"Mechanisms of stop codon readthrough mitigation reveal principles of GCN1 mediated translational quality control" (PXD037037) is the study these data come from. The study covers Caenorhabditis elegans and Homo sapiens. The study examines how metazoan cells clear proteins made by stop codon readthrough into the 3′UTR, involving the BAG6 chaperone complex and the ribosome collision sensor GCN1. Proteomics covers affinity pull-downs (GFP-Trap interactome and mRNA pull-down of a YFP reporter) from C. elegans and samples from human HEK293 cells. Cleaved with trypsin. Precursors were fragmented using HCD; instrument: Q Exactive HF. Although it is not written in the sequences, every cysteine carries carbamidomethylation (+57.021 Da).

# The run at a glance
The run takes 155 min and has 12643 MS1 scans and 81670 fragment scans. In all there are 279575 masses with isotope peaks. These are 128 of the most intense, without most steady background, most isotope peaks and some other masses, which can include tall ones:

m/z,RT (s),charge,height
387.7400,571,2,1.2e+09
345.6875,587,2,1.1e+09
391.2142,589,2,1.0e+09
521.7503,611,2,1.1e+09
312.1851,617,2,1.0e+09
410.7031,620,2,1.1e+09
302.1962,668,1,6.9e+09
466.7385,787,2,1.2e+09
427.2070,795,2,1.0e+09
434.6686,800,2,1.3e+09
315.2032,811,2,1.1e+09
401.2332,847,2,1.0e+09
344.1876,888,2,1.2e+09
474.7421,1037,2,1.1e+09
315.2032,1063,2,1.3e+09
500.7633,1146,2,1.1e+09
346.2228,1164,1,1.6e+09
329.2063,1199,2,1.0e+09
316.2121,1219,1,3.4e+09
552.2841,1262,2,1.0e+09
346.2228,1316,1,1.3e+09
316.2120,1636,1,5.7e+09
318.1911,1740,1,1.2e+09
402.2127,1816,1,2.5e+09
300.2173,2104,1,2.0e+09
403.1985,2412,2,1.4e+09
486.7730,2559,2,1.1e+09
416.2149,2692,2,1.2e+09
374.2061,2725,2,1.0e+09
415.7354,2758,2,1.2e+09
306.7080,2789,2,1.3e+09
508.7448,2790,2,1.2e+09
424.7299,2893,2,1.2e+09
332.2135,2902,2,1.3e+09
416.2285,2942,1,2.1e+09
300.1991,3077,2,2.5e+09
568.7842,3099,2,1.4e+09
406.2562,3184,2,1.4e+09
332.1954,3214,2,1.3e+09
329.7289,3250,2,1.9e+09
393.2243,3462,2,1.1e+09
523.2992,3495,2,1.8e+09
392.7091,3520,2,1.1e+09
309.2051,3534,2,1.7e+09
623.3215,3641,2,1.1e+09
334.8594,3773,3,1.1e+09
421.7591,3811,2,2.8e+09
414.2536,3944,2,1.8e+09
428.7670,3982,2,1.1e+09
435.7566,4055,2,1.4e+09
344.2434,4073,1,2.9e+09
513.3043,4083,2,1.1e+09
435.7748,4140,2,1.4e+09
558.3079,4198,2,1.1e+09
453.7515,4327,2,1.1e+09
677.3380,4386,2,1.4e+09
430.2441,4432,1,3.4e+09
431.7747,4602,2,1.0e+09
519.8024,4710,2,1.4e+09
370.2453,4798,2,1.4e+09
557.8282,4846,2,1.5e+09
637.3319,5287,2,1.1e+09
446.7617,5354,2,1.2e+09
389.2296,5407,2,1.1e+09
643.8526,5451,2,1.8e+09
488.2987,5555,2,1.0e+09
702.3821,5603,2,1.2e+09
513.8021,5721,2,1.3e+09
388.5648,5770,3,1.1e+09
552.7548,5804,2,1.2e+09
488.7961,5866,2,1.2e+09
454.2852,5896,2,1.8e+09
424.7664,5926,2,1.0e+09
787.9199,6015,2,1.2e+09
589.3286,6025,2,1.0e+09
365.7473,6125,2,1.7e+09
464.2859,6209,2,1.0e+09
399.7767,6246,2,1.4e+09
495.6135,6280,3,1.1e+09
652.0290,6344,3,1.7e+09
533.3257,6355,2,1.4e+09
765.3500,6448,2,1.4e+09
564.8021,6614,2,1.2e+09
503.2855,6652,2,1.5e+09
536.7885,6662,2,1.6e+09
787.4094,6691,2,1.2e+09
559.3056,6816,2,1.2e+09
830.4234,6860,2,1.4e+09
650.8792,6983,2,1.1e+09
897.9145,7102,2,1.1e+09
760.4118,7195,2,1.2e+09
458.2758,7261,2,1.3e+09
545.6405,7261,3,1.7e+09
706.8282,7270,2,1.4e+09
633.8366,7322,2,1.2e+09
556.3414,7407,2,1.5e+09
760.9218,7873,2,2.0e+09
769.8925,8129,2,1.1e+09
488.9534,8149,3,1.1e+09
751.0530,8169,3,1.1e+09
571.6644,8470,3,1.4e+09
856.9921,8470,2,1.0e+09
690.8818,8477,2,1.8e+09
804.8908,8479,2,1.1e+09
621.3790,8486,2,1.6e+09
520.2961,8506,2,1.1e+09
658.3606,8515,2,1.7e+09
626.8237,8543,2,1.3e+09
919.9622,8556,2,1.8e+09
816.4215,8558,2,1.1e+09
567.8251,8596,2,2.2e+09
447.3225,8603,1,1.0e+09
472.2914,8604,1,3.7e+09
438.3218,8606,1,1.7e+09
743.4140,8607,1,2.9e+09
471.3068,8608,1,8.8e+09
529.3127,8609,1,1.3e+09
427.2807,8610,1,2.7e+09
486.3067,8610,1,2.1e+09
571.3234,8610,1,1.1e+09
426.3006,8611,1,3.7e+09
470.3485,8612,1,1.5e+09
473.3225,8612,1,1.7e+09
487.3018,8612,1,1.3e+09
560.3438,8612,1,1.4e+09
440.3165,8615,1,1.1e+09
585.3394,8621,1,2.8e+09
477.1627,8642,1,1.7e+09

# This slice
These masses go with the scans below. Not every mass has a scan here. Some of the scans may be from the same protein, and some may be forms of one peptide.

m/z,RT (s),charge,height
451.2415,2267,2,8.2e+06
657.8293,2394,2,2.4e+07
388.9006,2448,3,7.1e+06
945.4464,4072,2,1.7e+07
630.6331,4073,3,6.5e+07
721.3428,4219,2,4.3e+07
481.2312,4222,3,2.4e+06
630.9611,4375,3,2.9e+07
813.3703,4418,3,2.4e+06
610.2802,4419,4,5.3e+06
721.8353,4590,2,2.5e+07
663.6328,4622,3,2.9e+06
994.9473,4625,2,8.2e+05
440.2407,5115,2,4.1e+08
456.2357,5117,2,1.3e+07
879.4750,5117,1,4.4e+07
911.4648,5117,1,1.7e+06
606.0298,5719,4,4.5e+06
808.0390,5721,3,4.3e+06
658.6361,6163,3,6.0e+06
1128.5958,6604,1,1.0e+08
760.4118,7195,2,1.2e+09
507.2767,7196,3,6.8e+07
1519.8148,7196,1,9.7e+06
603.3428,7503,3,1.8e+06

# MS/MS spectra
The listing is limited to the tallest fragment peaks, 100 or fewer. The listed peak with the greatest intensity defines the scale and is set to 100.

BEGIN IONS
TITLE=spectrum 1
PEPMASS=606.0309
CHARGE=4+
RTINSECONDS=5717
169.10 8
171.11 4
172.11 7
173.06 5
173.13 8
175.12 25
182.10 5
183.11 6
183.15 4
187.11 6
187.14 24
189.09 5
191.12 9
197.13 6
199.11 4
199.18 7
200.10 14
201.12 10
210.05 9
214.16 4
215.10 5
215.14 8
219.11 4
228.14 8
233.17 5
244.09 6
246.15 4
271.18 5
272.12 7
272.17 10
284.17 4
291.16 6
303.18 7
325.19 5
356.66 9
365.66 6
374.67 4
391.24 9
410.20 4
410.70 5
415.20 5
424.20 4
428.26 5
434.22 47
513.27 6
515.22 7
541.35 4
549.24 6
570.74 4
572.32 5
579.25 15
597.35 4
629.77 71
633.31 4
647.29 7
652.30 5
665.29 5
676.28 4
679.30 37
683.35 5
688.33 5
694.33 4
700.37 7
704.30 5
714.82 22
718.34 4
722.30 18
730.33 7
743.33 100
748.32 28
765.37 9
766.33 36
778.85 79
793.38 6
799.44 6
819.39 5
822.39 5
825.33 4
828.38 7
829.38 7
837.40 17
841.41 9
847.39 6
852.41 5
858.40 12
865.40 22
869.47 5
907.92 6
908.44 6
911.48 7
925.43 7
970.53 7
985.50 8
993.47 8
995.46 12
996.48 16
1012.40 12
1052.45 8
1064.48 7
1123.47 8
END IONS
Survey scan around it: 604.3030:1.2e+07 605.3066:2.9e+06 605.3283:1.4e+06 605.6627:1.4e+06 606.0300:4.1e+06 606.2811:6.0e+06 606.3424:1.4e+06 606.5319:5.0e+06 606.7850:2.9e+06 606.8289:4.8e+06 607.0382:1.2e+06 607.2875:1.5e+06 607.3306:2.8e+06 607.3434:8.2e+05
Fragment ions: int VA = 171.11, int TV-CO = 173.13, y1 = 175.12, int TV-H2O = 183.11, int AGA = 200.10, int TV = 201.12, int VAG = 228.14, y2 = 246.15, y3 = 303.18, b6-H2O++ = 374.67, b7-H2O++ = 424.20, y4 = 434.22, y5 = 549.24, y9-NH3++ = 570.74, y9++ = 579.25, y10++ = 629.77, b5-H2O = 647.29, b5 = 665.29, y11++ = 679.30, y6-NH3 = 688.33, y12++ = 714.82, y13++ = 743.33, b6-H2O = 748.32, b6 = 766.33, y14++ = 778.85, y15++ = 828.38, b7-H2O = 847.39, b7 = 865.40, b9 = 993.47, b10 = 1064.48
Call: EYRDTTVAGAVTQ(+0.98)CYRDMGAR - low, 40%; alternatively anything else - low, 60%

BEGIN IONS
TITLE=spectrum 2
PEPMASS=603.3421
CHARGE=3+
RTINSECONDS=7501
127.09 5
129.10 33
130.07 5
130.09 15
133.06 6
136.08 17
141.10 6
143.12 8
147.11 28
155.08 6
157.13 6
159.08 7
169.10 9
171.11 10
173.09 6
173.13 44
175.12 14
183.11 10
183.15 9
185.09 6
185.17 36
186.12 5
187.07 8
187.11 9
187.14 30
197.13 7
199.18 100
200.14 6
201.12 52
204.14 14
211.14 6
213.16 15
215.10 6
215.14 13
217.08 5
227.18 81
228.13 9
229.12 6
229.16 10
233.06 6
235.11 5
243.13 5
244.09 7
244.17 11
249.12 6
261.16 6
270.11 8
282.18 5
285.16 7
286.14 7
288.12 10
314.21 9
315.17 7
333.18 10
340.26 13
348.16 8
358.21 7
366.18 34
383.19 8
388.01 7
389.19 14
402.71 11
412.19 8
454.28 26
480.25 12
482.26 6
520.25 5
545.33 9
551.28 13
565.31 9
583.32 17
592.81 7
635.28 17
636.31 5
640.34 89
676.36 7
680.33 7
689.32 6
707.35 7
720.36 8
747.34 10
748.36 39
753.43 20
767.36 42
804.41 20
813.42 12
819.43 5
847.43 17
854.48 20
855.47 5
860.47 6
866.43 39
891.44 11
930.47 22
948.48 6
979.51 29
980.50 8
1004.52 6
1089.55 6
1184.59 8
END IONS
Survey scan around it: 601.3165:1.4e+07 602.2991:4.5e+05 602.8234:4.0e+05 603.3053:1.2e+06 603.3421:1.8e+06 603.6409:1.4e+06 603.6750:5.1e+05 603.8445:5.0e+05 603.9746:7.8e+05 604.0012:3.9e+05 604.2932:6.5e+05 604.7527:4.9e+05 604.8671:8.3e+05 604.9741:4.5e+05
Fragment ions: y1 = 175.12, a2 = 199.18, b2 = 227.18, int LNG = 285.16, b3 = 340.26, y3-NH3 = 358.21, y11++ = 592.81, y12-H2O++ = 640.34, y6 = 676.36, y7 = 813.42, y11 = 1184.59
Call: LLLNGITNGVHSVDSLR - high, 90%

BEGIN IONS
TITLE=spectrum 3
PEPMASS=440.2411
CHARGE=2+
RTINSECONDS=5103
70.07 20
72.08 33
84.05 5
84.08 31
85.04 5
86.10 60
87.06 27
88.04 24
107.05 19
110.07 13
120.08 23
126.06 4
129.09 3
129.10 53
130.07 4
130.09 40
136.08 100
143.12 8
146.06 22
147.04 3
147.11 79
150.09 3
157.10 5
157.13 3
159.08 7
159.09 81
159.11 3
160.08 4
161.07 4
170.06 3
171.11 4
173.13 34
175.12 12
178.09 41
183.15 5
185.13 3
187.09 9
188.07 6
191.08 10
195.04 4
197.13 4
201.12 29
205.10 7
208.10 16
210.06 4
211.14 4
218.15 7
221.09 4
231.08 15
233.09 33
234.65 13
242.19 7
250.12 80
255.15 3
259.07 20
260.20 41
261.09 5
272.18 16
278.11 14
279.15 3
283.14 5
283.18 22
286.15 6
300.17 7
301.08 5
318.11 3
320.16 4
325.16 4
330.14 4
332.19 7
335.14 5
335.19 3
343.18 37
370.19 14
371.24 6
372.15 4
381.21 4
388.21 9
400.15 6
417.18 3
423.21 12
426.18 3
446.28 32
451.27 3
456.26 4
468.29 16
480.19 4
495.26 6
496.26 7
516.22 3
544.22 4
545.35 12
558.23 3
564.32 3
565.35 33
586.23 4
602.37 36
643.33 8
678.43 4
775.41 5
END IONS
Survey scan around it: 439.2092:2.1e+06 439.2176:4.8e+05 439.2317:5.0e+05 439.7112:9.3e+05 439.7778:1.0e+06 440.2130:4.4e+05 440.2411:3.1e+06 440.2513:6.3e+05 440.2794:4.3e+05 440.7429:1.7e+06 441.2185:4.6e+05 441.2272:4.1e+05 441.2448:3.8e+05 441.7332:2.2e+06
Fragment ions: immonium V = 72.08, immonium K-NH3 = 84.08, immonium L/I = 86.10, a1 = 87.06, y1-H2O = 129.10, y1-NH3 = 130.09, immonium Y = 136.08, y1 = 147.11, int GV = 157.10, immonium W = 159.09, int YG = 221.09, y2-H2O = 242.19, a2 = 250.12, y2 = 260.20, b2-NH3 = 261.09, int WL-CO = 272.18, b2 = 278.11, int VW = 286.15, int WL = 300.17, b3-NH3 = 318.11, int YGV = 320.16, b3 = 335.14, int GVW = 343.18, b4-NH3 = 417.18, y3 = 446.28, int GVWL = 456.26, y4 = 545.35, y5 = 602.37
Call: NYGVWLK - very high, 99%

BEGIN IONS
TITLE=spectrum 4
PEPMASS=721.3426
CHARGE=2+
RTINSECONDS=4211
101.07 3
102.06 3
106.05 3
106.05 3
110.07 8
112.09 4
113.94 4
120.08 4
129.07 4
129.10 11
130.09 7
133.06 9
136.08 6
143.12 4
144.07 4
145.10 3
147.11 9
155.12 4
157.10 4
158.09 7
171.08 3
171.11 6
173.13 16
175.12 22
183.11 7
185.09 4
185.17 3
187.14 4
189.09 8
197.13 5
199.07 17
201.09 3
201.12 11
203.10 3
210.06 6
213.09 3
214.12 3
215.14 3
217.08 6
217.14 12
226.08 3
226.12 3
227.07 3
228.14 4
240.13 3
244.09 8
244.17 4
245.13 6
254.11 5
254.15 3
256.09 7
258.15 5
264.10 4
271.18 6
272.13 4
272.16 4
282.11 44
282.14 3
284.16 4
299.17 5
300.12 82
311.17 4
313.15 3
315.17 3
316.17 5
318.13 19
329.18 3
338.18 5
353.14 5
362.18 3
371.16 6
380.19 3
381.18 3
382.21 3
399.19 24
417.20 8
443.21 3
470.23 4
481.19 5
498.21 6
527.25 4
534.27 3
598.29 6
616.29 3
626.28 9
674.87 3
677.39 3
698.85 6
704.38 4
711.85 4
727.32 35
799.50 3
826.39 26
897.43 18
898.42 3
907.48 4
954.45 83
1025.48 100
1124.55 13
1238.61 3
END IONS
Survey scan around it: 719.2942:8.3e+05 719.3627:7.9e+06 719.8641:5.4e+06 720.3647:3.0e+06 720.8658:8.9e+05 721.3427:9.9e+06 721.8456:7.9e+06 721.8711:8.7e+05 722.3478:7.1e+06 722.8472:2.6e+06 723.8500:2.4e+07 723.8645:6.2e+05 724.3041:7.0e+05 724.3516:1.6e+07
Fragment ions: immonium Q = 101.07, immonium R-NH3 = 112.09, int AG = 129.07, immonium Y = 136.08, int VA-CO = 143.12, y1-NH3 = 158.09, int VA = 171.11, int TV-CO = 173.13, y1 = 175.12, int TV-H2O = 183.11, int TT-H2O = 185.09, a2 = 189.09, b2-H2O = 199.07, int TV = 201.12, int TT = 203.10, b2 = 217.08, int VAG = 228.14, int TVA-H2O = 254.15, int TVA = 272.16, int VAGA = 299.17, b3-H2O = 300.12, int VTQ-H2O = 311.17, b3 = 318.13, int VTQ = 329.18, y2 = 338.18, b4-H2O = 399.19, b4 = 417.20, b5-H2O = 470.23, y3-NH3 = 481.19, y3 = 498.21, b6-H2O = 527.25, b7-H2O = 598.29, y4 = 626.28, y5 = 727.32, y6 = 826.39, y7 = 897.43, y8 = 954.45, y9 = 1025.48, y10 = 1124.55
Call: DTTVAGAVTQCYR - very high, 99%

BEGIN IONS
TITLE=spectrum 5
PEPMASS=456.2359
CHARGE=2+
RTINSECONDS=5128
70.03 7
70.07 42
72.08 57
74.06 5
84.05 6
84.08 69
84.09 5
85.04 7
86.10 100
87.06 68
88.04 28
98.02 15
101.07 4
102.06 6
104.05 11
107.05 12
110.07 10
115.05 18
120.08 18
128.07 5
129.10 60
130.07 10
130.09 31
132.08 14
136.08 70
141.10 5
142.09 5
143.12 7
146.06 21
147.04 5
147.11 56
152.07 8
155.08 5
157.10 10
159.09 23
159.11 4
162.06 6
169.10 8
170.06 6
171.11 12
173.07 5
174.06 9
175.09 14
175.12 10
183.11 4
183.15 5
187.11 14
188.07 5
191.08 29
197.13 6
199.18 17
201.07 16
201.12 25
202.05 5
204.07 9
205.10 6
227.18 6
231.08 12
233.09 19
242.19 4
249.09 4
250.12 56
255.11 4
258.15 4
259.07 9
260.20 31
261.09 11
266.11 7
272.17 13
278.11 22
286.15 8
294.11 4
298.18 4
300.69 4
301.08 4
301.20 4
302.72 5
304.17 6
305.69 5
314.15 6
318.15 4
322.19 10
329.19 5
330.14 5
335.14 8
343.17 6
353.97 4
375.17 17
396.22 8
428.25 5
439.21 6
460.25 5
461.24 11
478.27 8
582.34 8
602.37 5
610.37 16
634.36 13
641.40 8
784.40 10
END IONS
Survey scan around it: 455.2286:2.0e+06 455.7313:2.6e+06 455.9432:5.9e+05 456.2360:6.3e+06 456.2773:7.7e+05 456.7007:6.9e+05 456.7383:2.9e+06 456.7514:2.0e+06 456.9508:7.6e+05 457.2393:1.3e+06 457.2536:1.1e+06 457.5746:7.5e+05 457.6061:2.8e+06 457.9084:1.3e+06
Against scan 3, this peptide measures about 31.99 Da heavier. The peaks in common include that scan's b2, b3, y1 and y2. Shifted by that mass: scan 3's y3 to 478.27, y5 to 634.36.
Fragment ions: immonium V = 72.08, immonium K-NH3 = 84.08, immonium L/I = 86.10, a1 = 87.06, y1-H2O = 129.10, y1-NH3 = 130.09, immonium Y = 136.08, y1 = 147.11, immonium W = 159.09, y2-H2O = 242.19, a2 = 250.12, y2 = 260.20, b2-NH3 = 261.09, b2 = 278.11, b3 = 335.14, int GVW(+31.99) = 375.17, y3-H2O = 460.25, y3-NH3 = 461.24, y3 = 478.27, y5 = 634.36
Call: NYGVW(+31.99)LK - high, 90%

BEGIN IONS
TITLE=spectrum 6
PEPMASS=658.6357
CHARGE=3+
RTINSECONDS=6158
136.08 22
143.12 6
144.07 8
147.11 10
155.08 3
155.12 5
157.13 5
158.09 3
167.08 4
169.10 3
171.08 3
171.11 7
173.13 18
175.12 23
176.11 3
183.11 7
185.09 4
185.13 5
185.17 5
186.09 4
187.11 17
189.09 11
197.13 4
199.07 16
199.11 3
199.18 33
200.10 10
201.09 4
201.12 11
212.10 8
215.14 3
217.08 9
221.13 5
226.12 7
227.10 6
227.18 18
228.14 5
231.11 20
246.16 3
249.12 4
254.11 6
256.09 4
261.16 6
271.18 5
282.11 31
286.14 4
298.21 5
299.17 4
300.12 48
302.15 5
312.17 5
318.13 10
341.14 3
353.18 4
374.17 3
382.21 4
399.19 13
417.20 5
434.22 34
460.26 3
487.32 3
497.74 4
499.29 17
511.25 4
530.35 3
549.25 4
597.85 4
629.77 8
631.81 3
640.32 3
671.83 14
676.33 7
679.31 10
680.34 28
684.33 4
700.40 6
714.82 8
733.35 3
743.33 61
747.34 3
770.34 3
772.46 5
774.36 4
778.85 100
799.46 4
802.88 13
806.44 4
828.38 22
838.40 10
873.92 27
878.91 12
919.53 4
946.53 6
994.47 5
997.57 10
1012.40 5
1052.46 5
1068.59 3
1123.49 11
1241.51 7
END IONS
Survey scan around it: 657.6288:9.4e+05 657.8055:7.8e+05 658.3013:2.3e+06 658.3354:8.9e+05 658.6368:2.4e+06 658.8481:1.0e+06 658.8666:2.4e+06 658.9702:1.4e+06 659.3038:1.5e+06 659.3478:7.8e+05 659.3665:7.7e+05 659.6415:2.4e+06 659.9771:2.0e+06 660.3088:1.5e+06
Fragment ions: immonium Y = 136.08, int VA-CO = 143.12, y1-NH3 = 158.09, int VA = 171.11, int TV-CO = 173.13, y1 = 175.12, int TV-H2O = 183.11, a2 = 189.09, b2-H2O = 199.07, int AGA = 200.10, int TV = 201.12, b2 = 217.08, int VAG = 228.14, y2 = 246.16, int VAGA = 299.17, b3-H2O = 300.12, b3 = 318.13, y6++ = 353.18, b4-H2O = 399.19, b4 = 417.20, y4 = 434.22, y5 = 549.25, y10++ = 629.77, y11++ = 679.31, y12++ = 714.82, y13++ = 743.33, b14++ = 770.34, y14++ = 778.85, y15++ = 828.38, y16++ = 878.91, y10-NH3 = 1241.51
Call: DTTVAGAVTQ(+0.98)CYRDMGAR with an M+1 precursor - high, 85%; alternatively anything else - very low, 15%

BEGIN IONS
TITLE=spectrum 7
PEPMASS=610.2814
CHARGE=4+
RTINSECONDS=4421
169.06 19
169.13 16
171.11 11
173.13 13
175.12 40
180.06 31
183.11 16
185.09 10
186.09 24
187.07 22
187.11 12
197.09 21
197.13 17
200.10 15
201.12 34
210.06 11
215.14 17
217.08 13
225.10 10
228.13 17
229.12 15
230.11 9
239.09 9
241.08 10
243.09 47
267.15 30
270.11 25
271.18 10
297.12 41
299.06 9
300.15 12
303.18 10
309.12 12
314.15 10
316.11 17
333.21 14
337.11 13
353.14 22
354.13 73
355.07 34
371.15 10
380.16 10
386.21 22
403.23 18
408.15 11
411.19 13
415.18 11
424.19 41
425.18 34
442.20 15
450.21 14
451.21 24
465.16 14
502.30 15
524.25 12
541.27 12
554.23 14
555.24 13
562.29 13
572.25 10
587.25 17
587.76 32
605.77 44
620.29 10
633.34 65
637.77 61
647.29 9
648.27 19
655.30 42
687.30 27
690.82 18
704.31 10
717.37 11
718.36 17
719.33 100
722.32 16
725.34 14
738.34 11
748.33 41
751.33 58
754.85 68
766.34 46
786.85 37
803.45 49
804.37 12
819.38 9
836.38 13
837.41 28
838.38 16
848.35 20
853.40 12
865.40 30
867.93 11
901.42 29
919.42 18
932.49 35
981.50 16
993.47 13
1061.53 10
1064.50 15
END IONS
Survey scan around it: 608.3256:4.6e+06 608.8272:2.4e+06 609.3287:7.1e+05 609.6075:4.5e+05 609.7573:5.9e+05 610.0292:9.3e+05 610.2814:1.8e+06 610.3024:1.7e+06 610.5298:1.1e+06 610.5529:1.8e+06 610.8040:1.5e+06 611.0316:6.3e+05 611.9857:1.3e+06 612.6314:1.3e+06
Fragment ions: y1 = 175.12, int AGA = 200.10, int VAG = 228.13, y3 = 303.18, y4-CH4SO = 386.21, y4 = 450.21, y9++ = 587.25, p-NH3++++ = 605.77, y10++ = 637.77, y11-CH4SO++ = 655.30, y11++ = 687.30, y13-CH4SO++ = 719.33, a6 = 738.34, b6-H2O = 748.33, y13++ = 751.33, y14-CH4SO++ = 754.85, b6 = 766.34, y14++ = 786.85, y15++ = 836.38, a7 = 837.41, b7 = 865.40, b8-NH3 = 919.42, b9 = 993.47, b10 = 1064.50
Call: EYRDTTVAGAVTQ(+0.98)CYRDM(+15.99)GAR with an M+1 precursor - moderate, 70%; alternatively anything else - very low, 30%

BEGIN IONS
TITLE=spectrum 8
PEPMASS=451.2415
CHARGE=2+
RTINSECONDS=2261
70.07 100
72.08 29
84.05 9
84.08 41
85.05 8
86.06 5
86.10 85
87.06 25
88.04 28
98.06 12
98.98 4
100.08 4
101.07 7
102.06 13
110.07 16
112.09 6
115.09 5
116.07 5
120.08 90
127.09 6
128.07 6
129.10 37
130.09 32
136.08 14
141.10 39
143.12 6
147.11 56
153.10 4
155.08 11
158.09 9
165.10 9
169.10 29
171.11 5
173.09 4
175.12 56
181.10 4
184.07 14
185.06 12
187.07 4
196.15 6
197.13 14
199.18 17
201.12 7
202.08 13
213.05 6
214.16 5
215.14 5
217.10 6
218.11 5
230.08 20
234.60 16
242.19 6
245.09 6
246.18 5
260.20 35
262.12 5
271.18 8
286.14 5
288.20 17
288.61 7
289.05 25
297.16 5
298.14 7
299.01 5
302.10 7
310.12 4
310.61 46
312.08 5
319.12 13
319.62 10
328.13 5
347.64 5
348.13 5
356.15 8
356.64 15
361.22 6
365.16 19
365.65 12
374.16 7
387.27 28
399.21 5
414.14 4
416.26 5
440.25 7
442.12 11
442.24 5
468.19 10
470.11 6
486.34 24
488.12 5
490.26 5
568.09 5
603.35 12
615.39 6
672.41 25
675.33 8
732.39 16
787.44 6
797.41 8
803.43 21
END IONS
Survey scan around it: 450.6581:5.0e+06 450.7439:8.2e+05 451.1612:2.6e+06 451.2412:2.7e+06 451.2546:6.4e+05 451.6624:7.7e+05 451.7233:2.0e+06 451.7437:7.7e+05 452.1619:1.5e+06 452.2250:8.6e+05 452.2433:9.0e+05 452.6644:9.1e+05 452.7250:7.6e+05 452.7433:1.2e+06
Fragment ions: immonium V = 72.08, immonium E-H2O = 84.05, immonium L/I = 86.10, a1 = 87.06, immonium D = 88.04, immonium E = 102.06, immonium R-NH3 = 112.09, y1-NH3 = 158.09, y1 = 175.12, a2 = 202.08, b2-NH3 = 213.05, b2 = 230.08, y2-NH3 = 271.18, int GEV = 286.14, y2 = 288.20, int DGE = 302.10, y3 = 387.27, p-H2O++ = 442.24, y4 = 486.34, y5 = 615.39, y6 = 672.41, y7 = 787.44
Call: NDGEVVIR - very high, 99%

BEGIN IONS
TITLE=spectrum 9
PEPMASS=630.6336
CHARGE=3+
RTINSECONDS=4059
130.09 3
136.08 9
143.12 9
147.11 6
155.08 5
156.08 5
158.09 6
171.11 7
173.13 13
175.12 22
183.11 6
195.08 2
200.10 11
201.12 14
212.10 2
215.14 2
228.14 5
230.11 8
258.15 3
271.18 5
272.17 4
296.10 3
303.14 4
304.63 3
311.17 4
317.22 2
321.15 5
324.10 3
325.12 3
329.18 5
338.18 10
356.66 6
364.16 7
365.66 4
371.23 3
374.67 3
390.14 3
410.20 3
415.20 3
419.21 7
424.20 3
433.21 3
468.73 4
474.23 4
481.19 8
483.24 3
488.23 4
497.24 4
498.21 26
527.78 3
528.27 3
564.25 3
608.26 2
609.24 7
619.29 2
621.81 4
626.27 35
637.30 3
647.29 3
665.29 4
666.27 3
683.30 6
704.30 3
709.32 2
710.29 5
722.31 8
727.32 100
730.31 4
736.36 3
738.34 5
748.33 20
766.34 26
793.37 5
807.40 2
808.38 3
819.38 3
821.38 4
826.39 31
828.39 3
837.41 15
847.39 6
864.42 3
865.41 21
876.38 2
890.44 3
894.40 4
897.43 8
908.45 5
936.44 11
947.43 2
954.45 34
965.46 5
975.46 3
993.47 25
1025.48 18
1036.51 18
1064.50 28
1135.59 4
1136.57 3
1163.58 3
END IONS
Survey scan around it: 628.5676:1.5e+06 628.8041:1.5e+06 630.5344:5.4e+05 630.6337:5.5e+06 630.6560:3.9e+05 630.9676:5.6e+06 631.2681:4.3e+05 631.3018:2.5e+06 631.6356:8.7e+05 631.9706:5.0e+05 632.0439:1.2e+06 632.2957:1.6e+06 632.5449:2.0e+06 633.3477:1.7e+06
Relative to scan 4, this peptide measures about 448.21 Da heavier. The peaks in common include that scan's y2, y3, y4, y5, y6, y7, y8 and y9. Moved by the same mass: that scan's b2 to 665.29 (b5 here), b3 to 766.34 (b6 here), b4 to 865.41 (b7 here).
Fragment ions: immonium Y = 136.08, int VA-CO = 143.12, y1-NH3 = 158.09, int VA = 171.11, int TV-CO = 173.13, y1 = 175.12, int TV-H2O = 183.11, int AGA = 200.10, int TV = 201.12, int TQ-H2O = 212.10, int VAG = 228.14, int TQ = 230.11, int CY-CO = 296.10, int VTQ-H2O = 311.17, y2-NH3 = 321.15, int CY = 324.10, int VTQ = 329.18, y2 = 338.18, y5++ = 364.16, b6-H2O++ = 374.67, b7-H2O++ = 424.20, b7++ = 433.21, b8++ = 468.73, int RDTT = 474.23, y3-NH3 = 481.19, b9-H2O++ = 488.23, b9++ = 497.24, y3 = 498.21, b4 = 564.25, y4-H2O = 608.26, y4 = 626.27, a5 = 637.30, b5-H2O = 647.29, b5 = 665.29, y5-NH3 = 710.29, y5 = 727.32, a6 = 738.34, b6-H2O = 748.33, b6 = 766.34, y6-H2O = 808.38, y6 = 826.39, a7 = 837.41, b7-H2O = 847.39, b7 = 865.41, y7 = 897.43, a8 = 908.45, b8 = 936.44, y8 = 954.45, b9-H2O = 975.46, b9 = 993.47, y9 = 1025.48, a10 = 1036.51, b10 = 1064.50, b11 = 1163.58
Call: EYRDTTVAGAVTQCYR - very high, 99%

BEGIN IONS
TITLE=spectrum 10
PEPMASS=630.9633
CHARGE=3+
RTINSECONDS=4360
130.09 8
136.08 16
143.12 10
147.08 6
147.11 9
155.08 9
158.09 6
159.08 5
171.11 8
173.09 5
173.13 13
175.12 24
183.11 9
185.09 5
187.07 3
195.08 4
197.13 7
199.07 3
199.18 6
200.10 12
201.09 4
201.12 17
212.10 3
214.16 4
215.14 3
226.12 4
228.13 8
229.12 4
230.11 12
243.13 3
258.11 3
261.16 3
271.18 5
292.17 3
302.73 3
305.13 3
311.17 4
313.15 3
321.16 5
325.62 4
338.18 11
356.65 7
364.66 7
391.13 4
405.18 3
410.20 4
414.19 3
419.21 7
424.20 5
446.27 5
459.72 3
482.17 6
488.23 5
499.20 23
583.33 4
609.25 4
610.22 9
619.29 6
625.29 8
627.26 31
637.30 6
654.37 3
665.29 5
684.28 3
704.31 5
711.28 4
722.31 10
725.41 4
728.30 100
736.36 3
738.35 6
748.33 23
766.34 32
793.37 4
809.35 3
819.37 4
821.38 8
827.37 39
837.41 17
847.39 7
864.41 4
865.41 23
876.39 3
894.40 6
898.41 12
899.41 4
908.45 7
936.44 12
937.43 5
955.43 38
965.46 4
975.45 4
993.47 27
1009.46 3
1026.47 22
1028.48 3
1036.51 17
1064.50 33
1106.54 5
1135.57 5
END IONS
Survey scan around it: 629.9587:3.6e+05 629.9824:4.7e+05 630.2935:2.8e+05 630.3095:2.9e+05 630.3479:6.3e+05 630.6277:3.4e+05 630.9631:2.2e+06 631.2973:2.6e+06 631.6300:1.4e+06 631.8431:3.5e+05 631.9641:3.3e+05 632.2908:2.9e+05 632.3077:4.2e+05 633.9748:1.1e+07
Against scan 9, the neutral mass is about 0.99 Da heavier. Recurring here: that scan's b5, b6, b7, b8, b9, b10, y1 and y2. Shifted by that mass, divided by the ion's charge: scan 9's y4 to 627.26, y5 to 728.30, y5++ to 364.66, y6 to 827.37, y7 to 898.41.
Fragment ions: immonium Y = 136.08, int VA-CO = 143.12, y1-NH3 = 158.09, int VA = 171.11, int TV-CO = 173.13, y1 = 175.12, int TV-H2O = 183.11, int AGA = 200.10, int TV = 201.12, int VAG = 228.13, y2-NH3 = 321.16, y2 = 338.18, y5++ = 364.66, int TQ(+0.98)C = 391.13, y6-H2O++ = 405.18, y6++ = 414.19, b7-H2O++ = 424.20, b8-H2O++ = 459.72, b9-H2O++ = 488.23, y4-H2O = 609.25, y4-NH3 = 610.22, p-NH3+++ = 625.29, y4 = 627.26, a5 = 637.30, b5 = 665.29, y5-NH3 = 711.28, y5 = 728.30, b6-H2O = 748.33, b6 = 766.34, y6 = 827.37, a7 = 837.41, b7-H2O = 847.39, b7 = 865.41, y7 = 898.41, a8 = 908.45, b8 = 936.44, y8-H2O = 937.43, y8 = 955.43, b9-H2O = 975.45, b9 = 993.47, y9 = 1026.47, a10 = 1036.51, b10 = 1064.50
Call: EYRDTTVAGAVTQ(+0.98)CYR - moderate, 70%; alternatively anything else - very low, 30%

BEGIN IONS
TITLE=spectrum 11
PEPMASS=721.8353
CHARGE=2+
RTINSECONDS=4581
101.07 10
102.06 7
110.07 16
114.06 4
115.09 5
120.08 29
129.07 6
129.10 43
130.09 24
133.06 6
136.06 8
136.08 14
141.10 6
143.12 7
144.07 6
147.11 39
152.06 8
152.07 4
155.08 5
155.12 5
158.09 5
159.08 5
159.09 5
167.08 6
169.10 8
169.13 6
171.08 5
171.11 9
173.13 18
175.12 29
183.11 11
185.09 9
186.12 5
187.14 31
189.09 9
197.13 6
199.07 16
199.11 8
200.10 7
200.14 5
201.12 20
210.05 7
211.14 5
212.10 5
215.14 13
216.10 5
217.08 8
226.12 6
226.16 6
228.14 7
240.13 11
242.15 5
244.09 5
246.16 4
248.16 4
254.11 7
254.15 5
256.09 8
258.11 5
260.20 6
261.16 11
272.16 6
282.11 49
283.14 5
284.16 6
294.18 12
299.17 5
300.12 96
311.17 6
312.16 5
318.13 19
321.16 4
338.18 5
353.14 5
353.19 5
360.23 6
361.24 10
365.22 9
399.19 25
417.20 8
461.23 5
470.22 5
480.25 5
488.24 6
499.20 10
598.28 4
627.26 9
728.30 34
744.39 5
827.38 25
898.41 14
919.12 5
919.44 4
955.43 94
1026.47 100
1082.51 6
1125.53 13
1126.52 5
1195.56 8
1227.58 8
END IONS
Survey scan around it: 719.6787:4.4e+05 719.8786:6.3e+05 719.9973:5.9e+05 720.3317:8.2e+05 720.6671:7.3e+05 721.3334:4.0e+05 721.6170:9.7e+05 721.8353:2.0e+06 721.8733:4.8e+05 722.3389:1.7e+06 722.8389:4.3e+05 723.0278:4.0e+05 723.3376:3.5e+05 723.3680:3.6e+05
Compared with scan 4, the neutral mass is about 0.99 Da heavier. The peaks in common include that scan's b2, b3, b4, y1 and y2. Shifted by that mass: scan 4's y4 to 627.26, y5 to 728.30, y6 to 827.38, y7 to 898.41, y8 to 955.43.
Fragment ions: int AG-CO = 101.07, int AG = 129.07, immonium Y = 136.08, int VA-CO = 143.12, y1-NH3 = 158.09, int VA = 171.11, int TV-CO = 173.13, y1 = 175.12, int TV-H2O = 183.11, a2 = 189.09, b2-H2O = 199.07, int AGA = 200.10, int TV = 201.12, b2 = 217.08, int VAG = 228.14, int TVA-H2O = 254.15, int TVA = 272.16, int VAGA = 299.17, b3-H2O = 300.12, b3 = 318.13, y2-NH3 = 321.16, y2 = 338.18, b4-H2O = 399.19, b4 = 417.20, b5-H2O = 470.22, b5 = 488.24, b7-H2O = 598.28, y4 = 627.26, y5 = 728.30, y6 = 827.38, y7 = 898.41, y8 = 955.43, y9 = 1026.47, y10 = 1125.53
Call: DTTVAGAVTQ(+0.98)CYR - very high, 98%

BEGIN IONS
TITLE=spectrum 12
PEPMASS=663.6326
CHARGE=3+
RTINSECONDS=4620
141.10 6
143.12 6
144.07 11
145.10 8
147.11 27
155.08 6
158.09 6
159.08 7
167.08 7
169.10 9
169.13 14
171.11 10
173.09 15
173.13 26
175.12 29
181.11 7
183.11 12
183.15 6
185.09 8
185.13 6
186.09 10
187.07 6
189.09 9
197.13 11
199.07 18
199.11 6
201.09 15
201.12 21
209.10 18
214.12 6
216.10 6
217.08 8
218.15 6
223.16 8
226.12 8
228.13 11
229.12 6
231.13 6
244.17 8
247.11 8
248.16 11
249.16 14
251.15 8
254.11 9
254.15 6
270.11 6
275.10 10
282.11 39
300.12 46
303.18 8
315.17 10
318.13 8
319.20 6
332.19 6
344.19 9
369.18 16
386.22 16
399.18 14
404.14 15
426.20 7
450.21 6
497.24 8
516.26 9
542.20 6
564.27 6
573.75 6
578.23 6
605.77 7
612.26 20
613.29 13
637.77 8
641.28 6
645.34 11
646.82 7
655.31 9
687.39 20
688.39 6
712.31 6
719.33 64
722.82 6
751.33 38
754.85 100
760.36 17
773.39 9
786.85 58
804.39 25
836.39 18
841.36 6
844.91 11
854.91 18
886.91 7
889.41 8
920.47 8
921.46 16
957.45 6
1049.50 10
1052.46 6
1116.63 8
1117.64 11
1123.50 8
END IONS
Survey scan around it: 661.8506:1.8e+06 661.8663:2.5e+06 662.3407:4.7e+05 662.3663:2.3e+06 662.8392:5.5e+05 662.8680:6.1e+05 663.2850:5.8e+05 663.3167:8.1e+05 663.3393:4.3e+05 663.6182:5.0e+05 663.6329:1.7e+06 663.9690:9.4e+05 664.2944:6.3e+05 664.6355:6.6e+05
Compared with scan 11, the neutral mass is about 546.22 Da heavier. Recurring here: that scan's b2, b3 and y1.
Fragment ions: y1-NH3 = 158.09, y1 = 175.12, a2 = 189.09, b2-H2O = 199.07, b2 = 217.08, int VAG = 228.13, b3-H2O = 300.12, y3 = 303.18, b3 = 318.13, y4-CH4SO = 386.22, b4-H2O = 399.18, y4 = 450.21, y9-H2O++ = 578.23, y10-CH4SO++ = 605.77, y10++ = 637.77, y13-CH4SO++ = 719.33, y12++ = 722.82, y13++ = 751.33, y14-CH4SO++ = 754.85, y14++ = 786.85, y15-CH4SO++ = 804.39, y15++ = 836.39, y16-CH4SO++ = 854.91, y16++ = 886.91
Call: DTTVAGAVTQ(+0.98)CYRDM(+15.99)GAR - high, 95%

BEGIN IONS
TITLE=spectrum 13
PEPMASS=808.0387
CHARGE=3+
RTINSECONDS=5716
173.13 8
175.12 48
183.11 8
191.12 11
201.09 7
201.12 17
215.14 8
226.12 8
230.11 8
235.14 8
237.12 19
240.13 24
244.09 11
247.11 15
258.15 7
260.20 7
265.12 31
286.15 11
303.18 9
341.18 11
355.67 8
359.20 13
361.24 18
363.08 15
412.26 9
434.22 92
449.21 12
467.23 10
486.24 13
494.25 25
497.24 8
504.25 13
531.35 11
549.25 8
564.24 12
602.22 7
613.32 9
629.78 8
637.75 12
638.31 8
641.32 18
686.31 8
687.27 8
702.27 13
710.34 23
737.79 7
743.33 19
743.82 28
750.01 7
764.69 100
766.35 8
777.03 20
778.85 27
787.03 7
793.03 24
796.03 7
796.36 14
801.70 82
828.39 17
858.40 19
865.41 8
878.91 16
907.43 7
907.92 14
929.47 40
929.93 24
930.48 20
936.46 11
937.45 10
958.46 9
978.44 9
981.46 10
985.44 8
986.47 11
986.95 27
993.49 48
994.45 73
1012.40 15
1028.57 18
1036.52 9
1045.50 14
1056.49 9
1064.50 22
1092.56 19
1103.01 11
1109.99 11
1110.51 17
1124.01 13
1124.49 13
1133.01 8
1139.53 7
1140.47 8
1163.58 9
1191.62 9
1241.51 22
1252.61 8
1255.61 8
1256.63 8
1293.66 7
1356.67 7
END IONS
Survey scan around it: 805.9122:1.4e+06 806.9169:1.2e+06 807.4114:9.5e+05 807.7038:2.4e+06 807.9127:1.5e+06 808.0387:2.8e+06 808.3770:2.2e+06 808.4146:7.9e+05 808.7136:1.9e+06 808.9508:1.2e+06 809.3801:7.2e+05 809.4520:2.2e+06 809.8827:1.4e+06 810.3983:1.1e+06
Fragment ions: y1 = 175.12, a2 = 265.12, y3-NH3 = 286.15, y3 = 303.18, y4 = 434.22, b3 = 449.21, b9++ = 497.24, y5 = 549.25, b4 = 564.24, y10++ = 629.78, y19+++ = 710.34, y13++ = 743.33, y20+++ = 764.69, b6 = 766.35, y14++ = 778.85, p-H2O+++ = 801.70, y15++ = 828.39, b7 = 865.41, y16++ = 878.91, b8 = 936.46, y18-NH3++ = 978.44, b17-H2O++ = 985.44, y18++ = 986.95, b17++ = 994.45, y19-NH3++ = 1056.49, b10 = 1064.50, b20++ = 1124.01, y9-NH3 = 1140.47, b11 = 1163.58, y10-NH3 = 1241.51
Call: EYRDTTVAGAVTQ(+0.98)CYRDMGAR with an M+1 precursor - high, 90%

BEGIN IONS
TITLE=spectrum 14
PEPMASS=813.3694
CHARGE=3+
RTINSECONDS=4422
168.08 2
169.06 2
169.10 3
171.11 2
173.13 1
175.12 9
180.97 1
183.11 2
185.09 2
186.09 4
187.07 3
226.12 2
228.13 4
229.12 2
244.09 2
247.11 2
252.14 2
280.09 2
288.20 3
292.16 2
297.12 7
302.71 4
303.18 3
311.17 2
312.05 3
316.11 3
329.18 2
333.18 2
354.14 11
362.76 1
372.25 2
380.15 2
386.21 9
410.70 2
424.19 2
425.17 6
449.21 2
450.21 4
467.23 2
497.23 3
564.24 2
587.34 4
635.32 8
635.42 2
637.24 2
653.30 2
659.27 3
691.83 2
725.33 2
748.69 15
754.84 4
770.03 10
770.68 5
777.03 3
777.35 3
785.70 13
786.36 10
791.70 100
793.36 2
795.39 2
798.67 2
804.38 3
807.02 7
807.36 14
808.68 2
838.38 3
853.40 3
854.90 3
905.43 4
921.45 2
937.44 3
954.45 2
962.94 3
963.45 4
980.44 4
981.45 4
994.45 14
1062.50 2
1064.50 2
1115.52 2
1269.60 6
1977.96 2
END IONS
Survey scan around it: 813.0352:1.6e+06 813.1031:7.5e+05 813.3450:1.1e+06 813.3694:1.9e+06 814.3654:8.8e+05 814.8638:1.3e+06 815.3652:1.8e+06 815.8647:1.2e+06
Fragment ions: y1 = 175.12, y3 = 303.18, y4-CH4SO = 386.21, b3 = 449.21, y4 = 450.21, b9++ = 497.23, b4 = 564.24, b14++ = 777.35, p-CH4SO+++ = 791.70, p-H2O+++ = 807.02, p-NH3+++ = 807.36, y17++ = 937.44, y8-CH4SO = 980.44, b17++ = 994.45, b10 = 1064.50
Call: EYRDTTVAGAVTQ(+0.98)CYRDM(+15.99)GAR with an M+1 precursor - low, 55%; alternatively EYRDTTVAGAVTQCYRDM(+15.99)GAR with an M+2 precursor - very low, 15%; alternatively anything else - very low, 30%
Either deamidation, or the instrument picked a heavier isotope.

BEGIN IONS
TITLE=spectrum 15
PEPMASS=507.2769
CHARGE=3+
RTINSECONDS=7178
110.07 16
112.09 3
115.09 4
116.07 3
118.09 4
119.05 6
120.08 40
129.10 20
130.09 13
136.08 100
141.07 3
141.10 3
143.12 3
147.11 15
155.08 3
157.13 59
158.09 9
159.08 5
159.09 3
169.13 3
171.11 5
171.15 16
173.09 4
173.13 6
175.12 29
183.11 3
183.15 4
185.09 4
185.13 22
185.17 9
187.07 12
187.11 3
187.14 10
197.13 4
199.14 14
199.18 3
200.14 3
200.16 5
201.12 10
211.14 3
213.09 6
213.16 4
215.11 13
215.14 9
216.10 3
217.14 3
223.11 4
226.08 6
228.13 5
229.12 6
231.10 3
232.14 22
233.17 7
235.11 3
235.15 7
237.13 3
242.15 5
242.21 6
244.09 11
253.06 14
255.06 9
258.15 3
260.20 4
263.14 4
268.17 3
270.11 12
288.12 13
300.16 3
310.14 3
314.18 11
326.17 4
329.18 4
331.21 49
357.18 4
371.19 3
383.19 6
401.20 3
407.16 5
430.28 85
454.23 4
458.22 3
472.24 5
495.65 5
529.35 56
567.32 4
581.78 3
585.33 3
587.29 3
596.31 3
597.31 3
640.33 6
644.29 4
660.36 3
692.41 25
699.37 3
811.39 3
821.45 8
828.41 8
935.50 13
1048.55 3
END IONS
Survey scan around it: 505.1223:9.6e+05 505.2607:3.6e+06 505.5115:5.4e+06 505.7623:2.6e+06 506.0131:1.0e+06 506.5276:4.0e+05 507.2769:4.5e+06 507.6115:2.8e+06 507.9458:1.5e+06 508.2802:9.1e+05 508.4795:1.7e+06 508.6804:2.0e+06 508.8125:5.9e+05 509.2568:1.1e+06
Fragment ions: immonium R-NH3 = 112.09, immonium Y = 136.08, int LG-CO = 143.12, a2 = 157.13, y1-NH3 = 158.09, int GE-CO = 159.08, int LG = 171.11, int VV-CO = 171.15, y1 = 175.12, b2 = 185.13, int GE = 187.07, int TL-CO = 187.14, int TL-H2O = 197.13, int VV = 199.14, int LN-CO = 200.14, int ET-H2O = 213.09, y2-NH3 = 215.11, int TL = 215.14, int NE-CO = 216.10, int NE-H2O = 226.08, int LN = 228.13, int ET = 231.10, y2 = 232.14, int YV-CO = 235.15, b3 = 242.15, int NE = 244.09, int YV = 263.14, int GET-H2O = 270.11, int GET = 288.12, int LGE = 300.16, y3-NH3 = 314.18, int TLN = 329.18, y3 = 331.21, int LNE = 357.18, b4 = 371.19, int LGET = 401.20, int NEY = 407.16, y4 = 430.28, b5-H2O = 454.23, int ETLN = 458.22, b5 = 472.24, y5 = 529.35, b6-H2O = 567.32, b6 = 585.33, y6 = 692.41, b7 = 699.37, b8-NH3 = 811.39, y7 = 821.45, b8 = 828.41, y8 = 935.50
Call: ALGETLNEYVVVGR - very high, 99%

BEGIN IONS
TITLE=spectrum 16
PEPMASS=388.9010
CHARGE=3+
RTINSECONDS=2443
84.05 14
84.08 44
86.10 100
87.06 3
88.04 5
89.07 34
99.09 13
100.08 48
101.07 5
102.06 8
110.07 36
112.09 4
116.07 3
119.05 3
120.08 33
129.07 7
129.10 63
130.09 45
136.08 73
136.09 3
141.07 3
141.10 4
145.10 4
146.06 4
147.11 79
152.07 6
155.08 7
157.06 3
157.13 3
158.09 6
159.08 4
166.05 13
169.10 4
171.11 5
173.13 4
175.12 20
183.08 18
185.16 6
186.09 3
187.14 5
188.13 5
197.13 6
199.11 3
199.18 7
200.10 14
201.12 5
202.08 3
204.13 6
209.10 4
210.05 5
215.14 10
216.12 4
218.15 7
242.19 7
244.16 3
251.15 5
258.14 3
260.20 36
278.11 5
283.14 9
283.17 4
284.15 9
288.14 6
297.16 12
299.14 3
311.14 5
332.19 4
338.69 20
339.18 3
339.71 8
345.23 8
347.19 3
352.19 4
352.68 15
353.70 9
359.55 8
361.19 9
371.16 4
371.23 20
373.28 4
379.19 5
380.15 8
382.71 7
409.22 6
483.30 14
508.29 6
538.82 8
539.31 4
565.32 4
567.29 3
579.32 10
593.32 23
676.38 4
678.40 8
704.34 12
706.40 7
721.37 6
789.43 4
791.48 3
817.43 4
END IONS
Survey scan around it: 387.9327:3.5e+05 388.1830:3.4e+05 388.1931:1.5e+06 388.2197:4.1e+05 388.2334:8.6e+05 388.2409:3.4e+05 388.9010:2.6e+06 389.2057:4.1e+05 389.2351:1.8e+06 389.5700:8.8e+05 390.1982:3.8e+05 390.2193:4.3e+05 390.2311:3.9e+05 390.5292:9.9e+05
Fragment ions: immonium Q-NH3 = 84.05, immonium K-NH3 = 84.08, immonium L/I = 86.10, immonium D = 88.04, immonium Q = 101.07, immonium H = 110.07, immonium R-NH3 = 112.09, y1-H2O = 129.10, y1-NH3 = 130.09, y1 = 147.11, b2-NH3 = 183.08, y3++ = 187.14, b2 = 200.10, y2-H2O = 242.19, y2 = 260.20, y3 = 373.28, y8++ = 483.30, y9-NH3++ = 538.82
Call: AQADRIHILK - high, 90%

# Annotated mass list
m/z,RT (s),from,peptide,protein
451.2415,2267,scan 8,NDGEVVIR,acl-2
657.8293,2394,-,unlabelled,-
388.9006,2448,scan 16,AQADRIHILK,rpl-18A
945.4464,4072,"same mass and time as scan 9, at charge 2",EYRDTTVAGAVTQCYR,rpl-18A
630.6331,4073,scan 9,EYRDTTVAGAVTQCYR,rpl-18A
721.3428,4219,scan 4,DTTVAGAVTQCYR,rpl-18A
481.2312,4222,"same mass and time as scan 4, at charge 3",DTTVAGAVTQCYR,rpl-18A
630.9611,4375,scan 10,EYRDTTVAGAVTQ(+0.98)CYR (uncertain),"rpl-18A, if the peptide is right"
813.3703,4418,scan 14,EYRDTTVAGAVTQ(+0.98)CYRDM(+15.99)GAR with an M+1 precursor (uncertain),"rpl-18A, if the peptide is right"
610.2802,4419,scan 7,EYRDTTVAGAVTQ(+0.98)CYRDM(+15.99)GAR with an M+1 precursor (uncertain),"rpl-18A, if the peptide is right"
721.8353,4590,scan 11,DTTVAGAVTQ(+0.98)CYR,rpl-18A
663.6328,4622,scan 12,DTTVAGAVTQ(+0.98)CYRDM(+15.99)GAR,rpl-18A
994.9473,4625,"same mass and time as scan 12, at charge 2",DTTVAGAVTQ(+0.98)CYRDM(+15.99)GAR,rpl-18A
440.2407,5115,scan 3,NYGVWLK,rpl-18A
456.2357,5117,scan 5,NYGVW(+31.99)LK,rpl-18A
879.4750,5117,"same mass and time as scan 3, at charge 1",NYGVWLK,rpl-18A
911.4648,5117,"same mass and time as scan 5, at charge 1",NYGVW(+31.99)LK,rpl-18A
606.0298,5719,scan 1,EYRDTTVAGAVTQ(+0.98)CYRDMGAR (only a guess),"rpl-18A, if the peptide is right"
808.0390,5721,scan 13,EYRDTTVAGAVTQ(+0.98)CYRDMGAR with an M+1 precursor,rpl-18A
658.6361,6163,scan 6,DTTVAGAVTQ(+0.98)CYRDMGAR with an M+1 precursor,rpl-18A
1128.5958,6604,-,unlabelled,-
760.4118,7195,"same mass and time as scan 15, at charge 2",ALGETLNEYVVVGR,rpl-18A
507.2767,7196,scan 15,ALGETLNEYVVVGR,rpl-18A
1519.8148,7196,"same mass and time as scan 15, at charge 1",ALGETLNEYVVVGR,rpl-18A
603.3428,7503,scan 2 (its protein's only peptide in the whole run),LLLNGITNGVHSVDSLR,hrpa-2 (rests on one peptide)

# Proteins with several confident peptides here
- Scans 3, 4, 5, 6, 9, 11, 12, 13, 15 and 16: 7 peptides of Large ribosomal subunit protein eL20 (rpl-18A, O44480). These scans cover residues 5-18, 80-86, 99-119 and 122-131 of its 180 residues. Scans 1, 7, 10 and 14 may belong here too.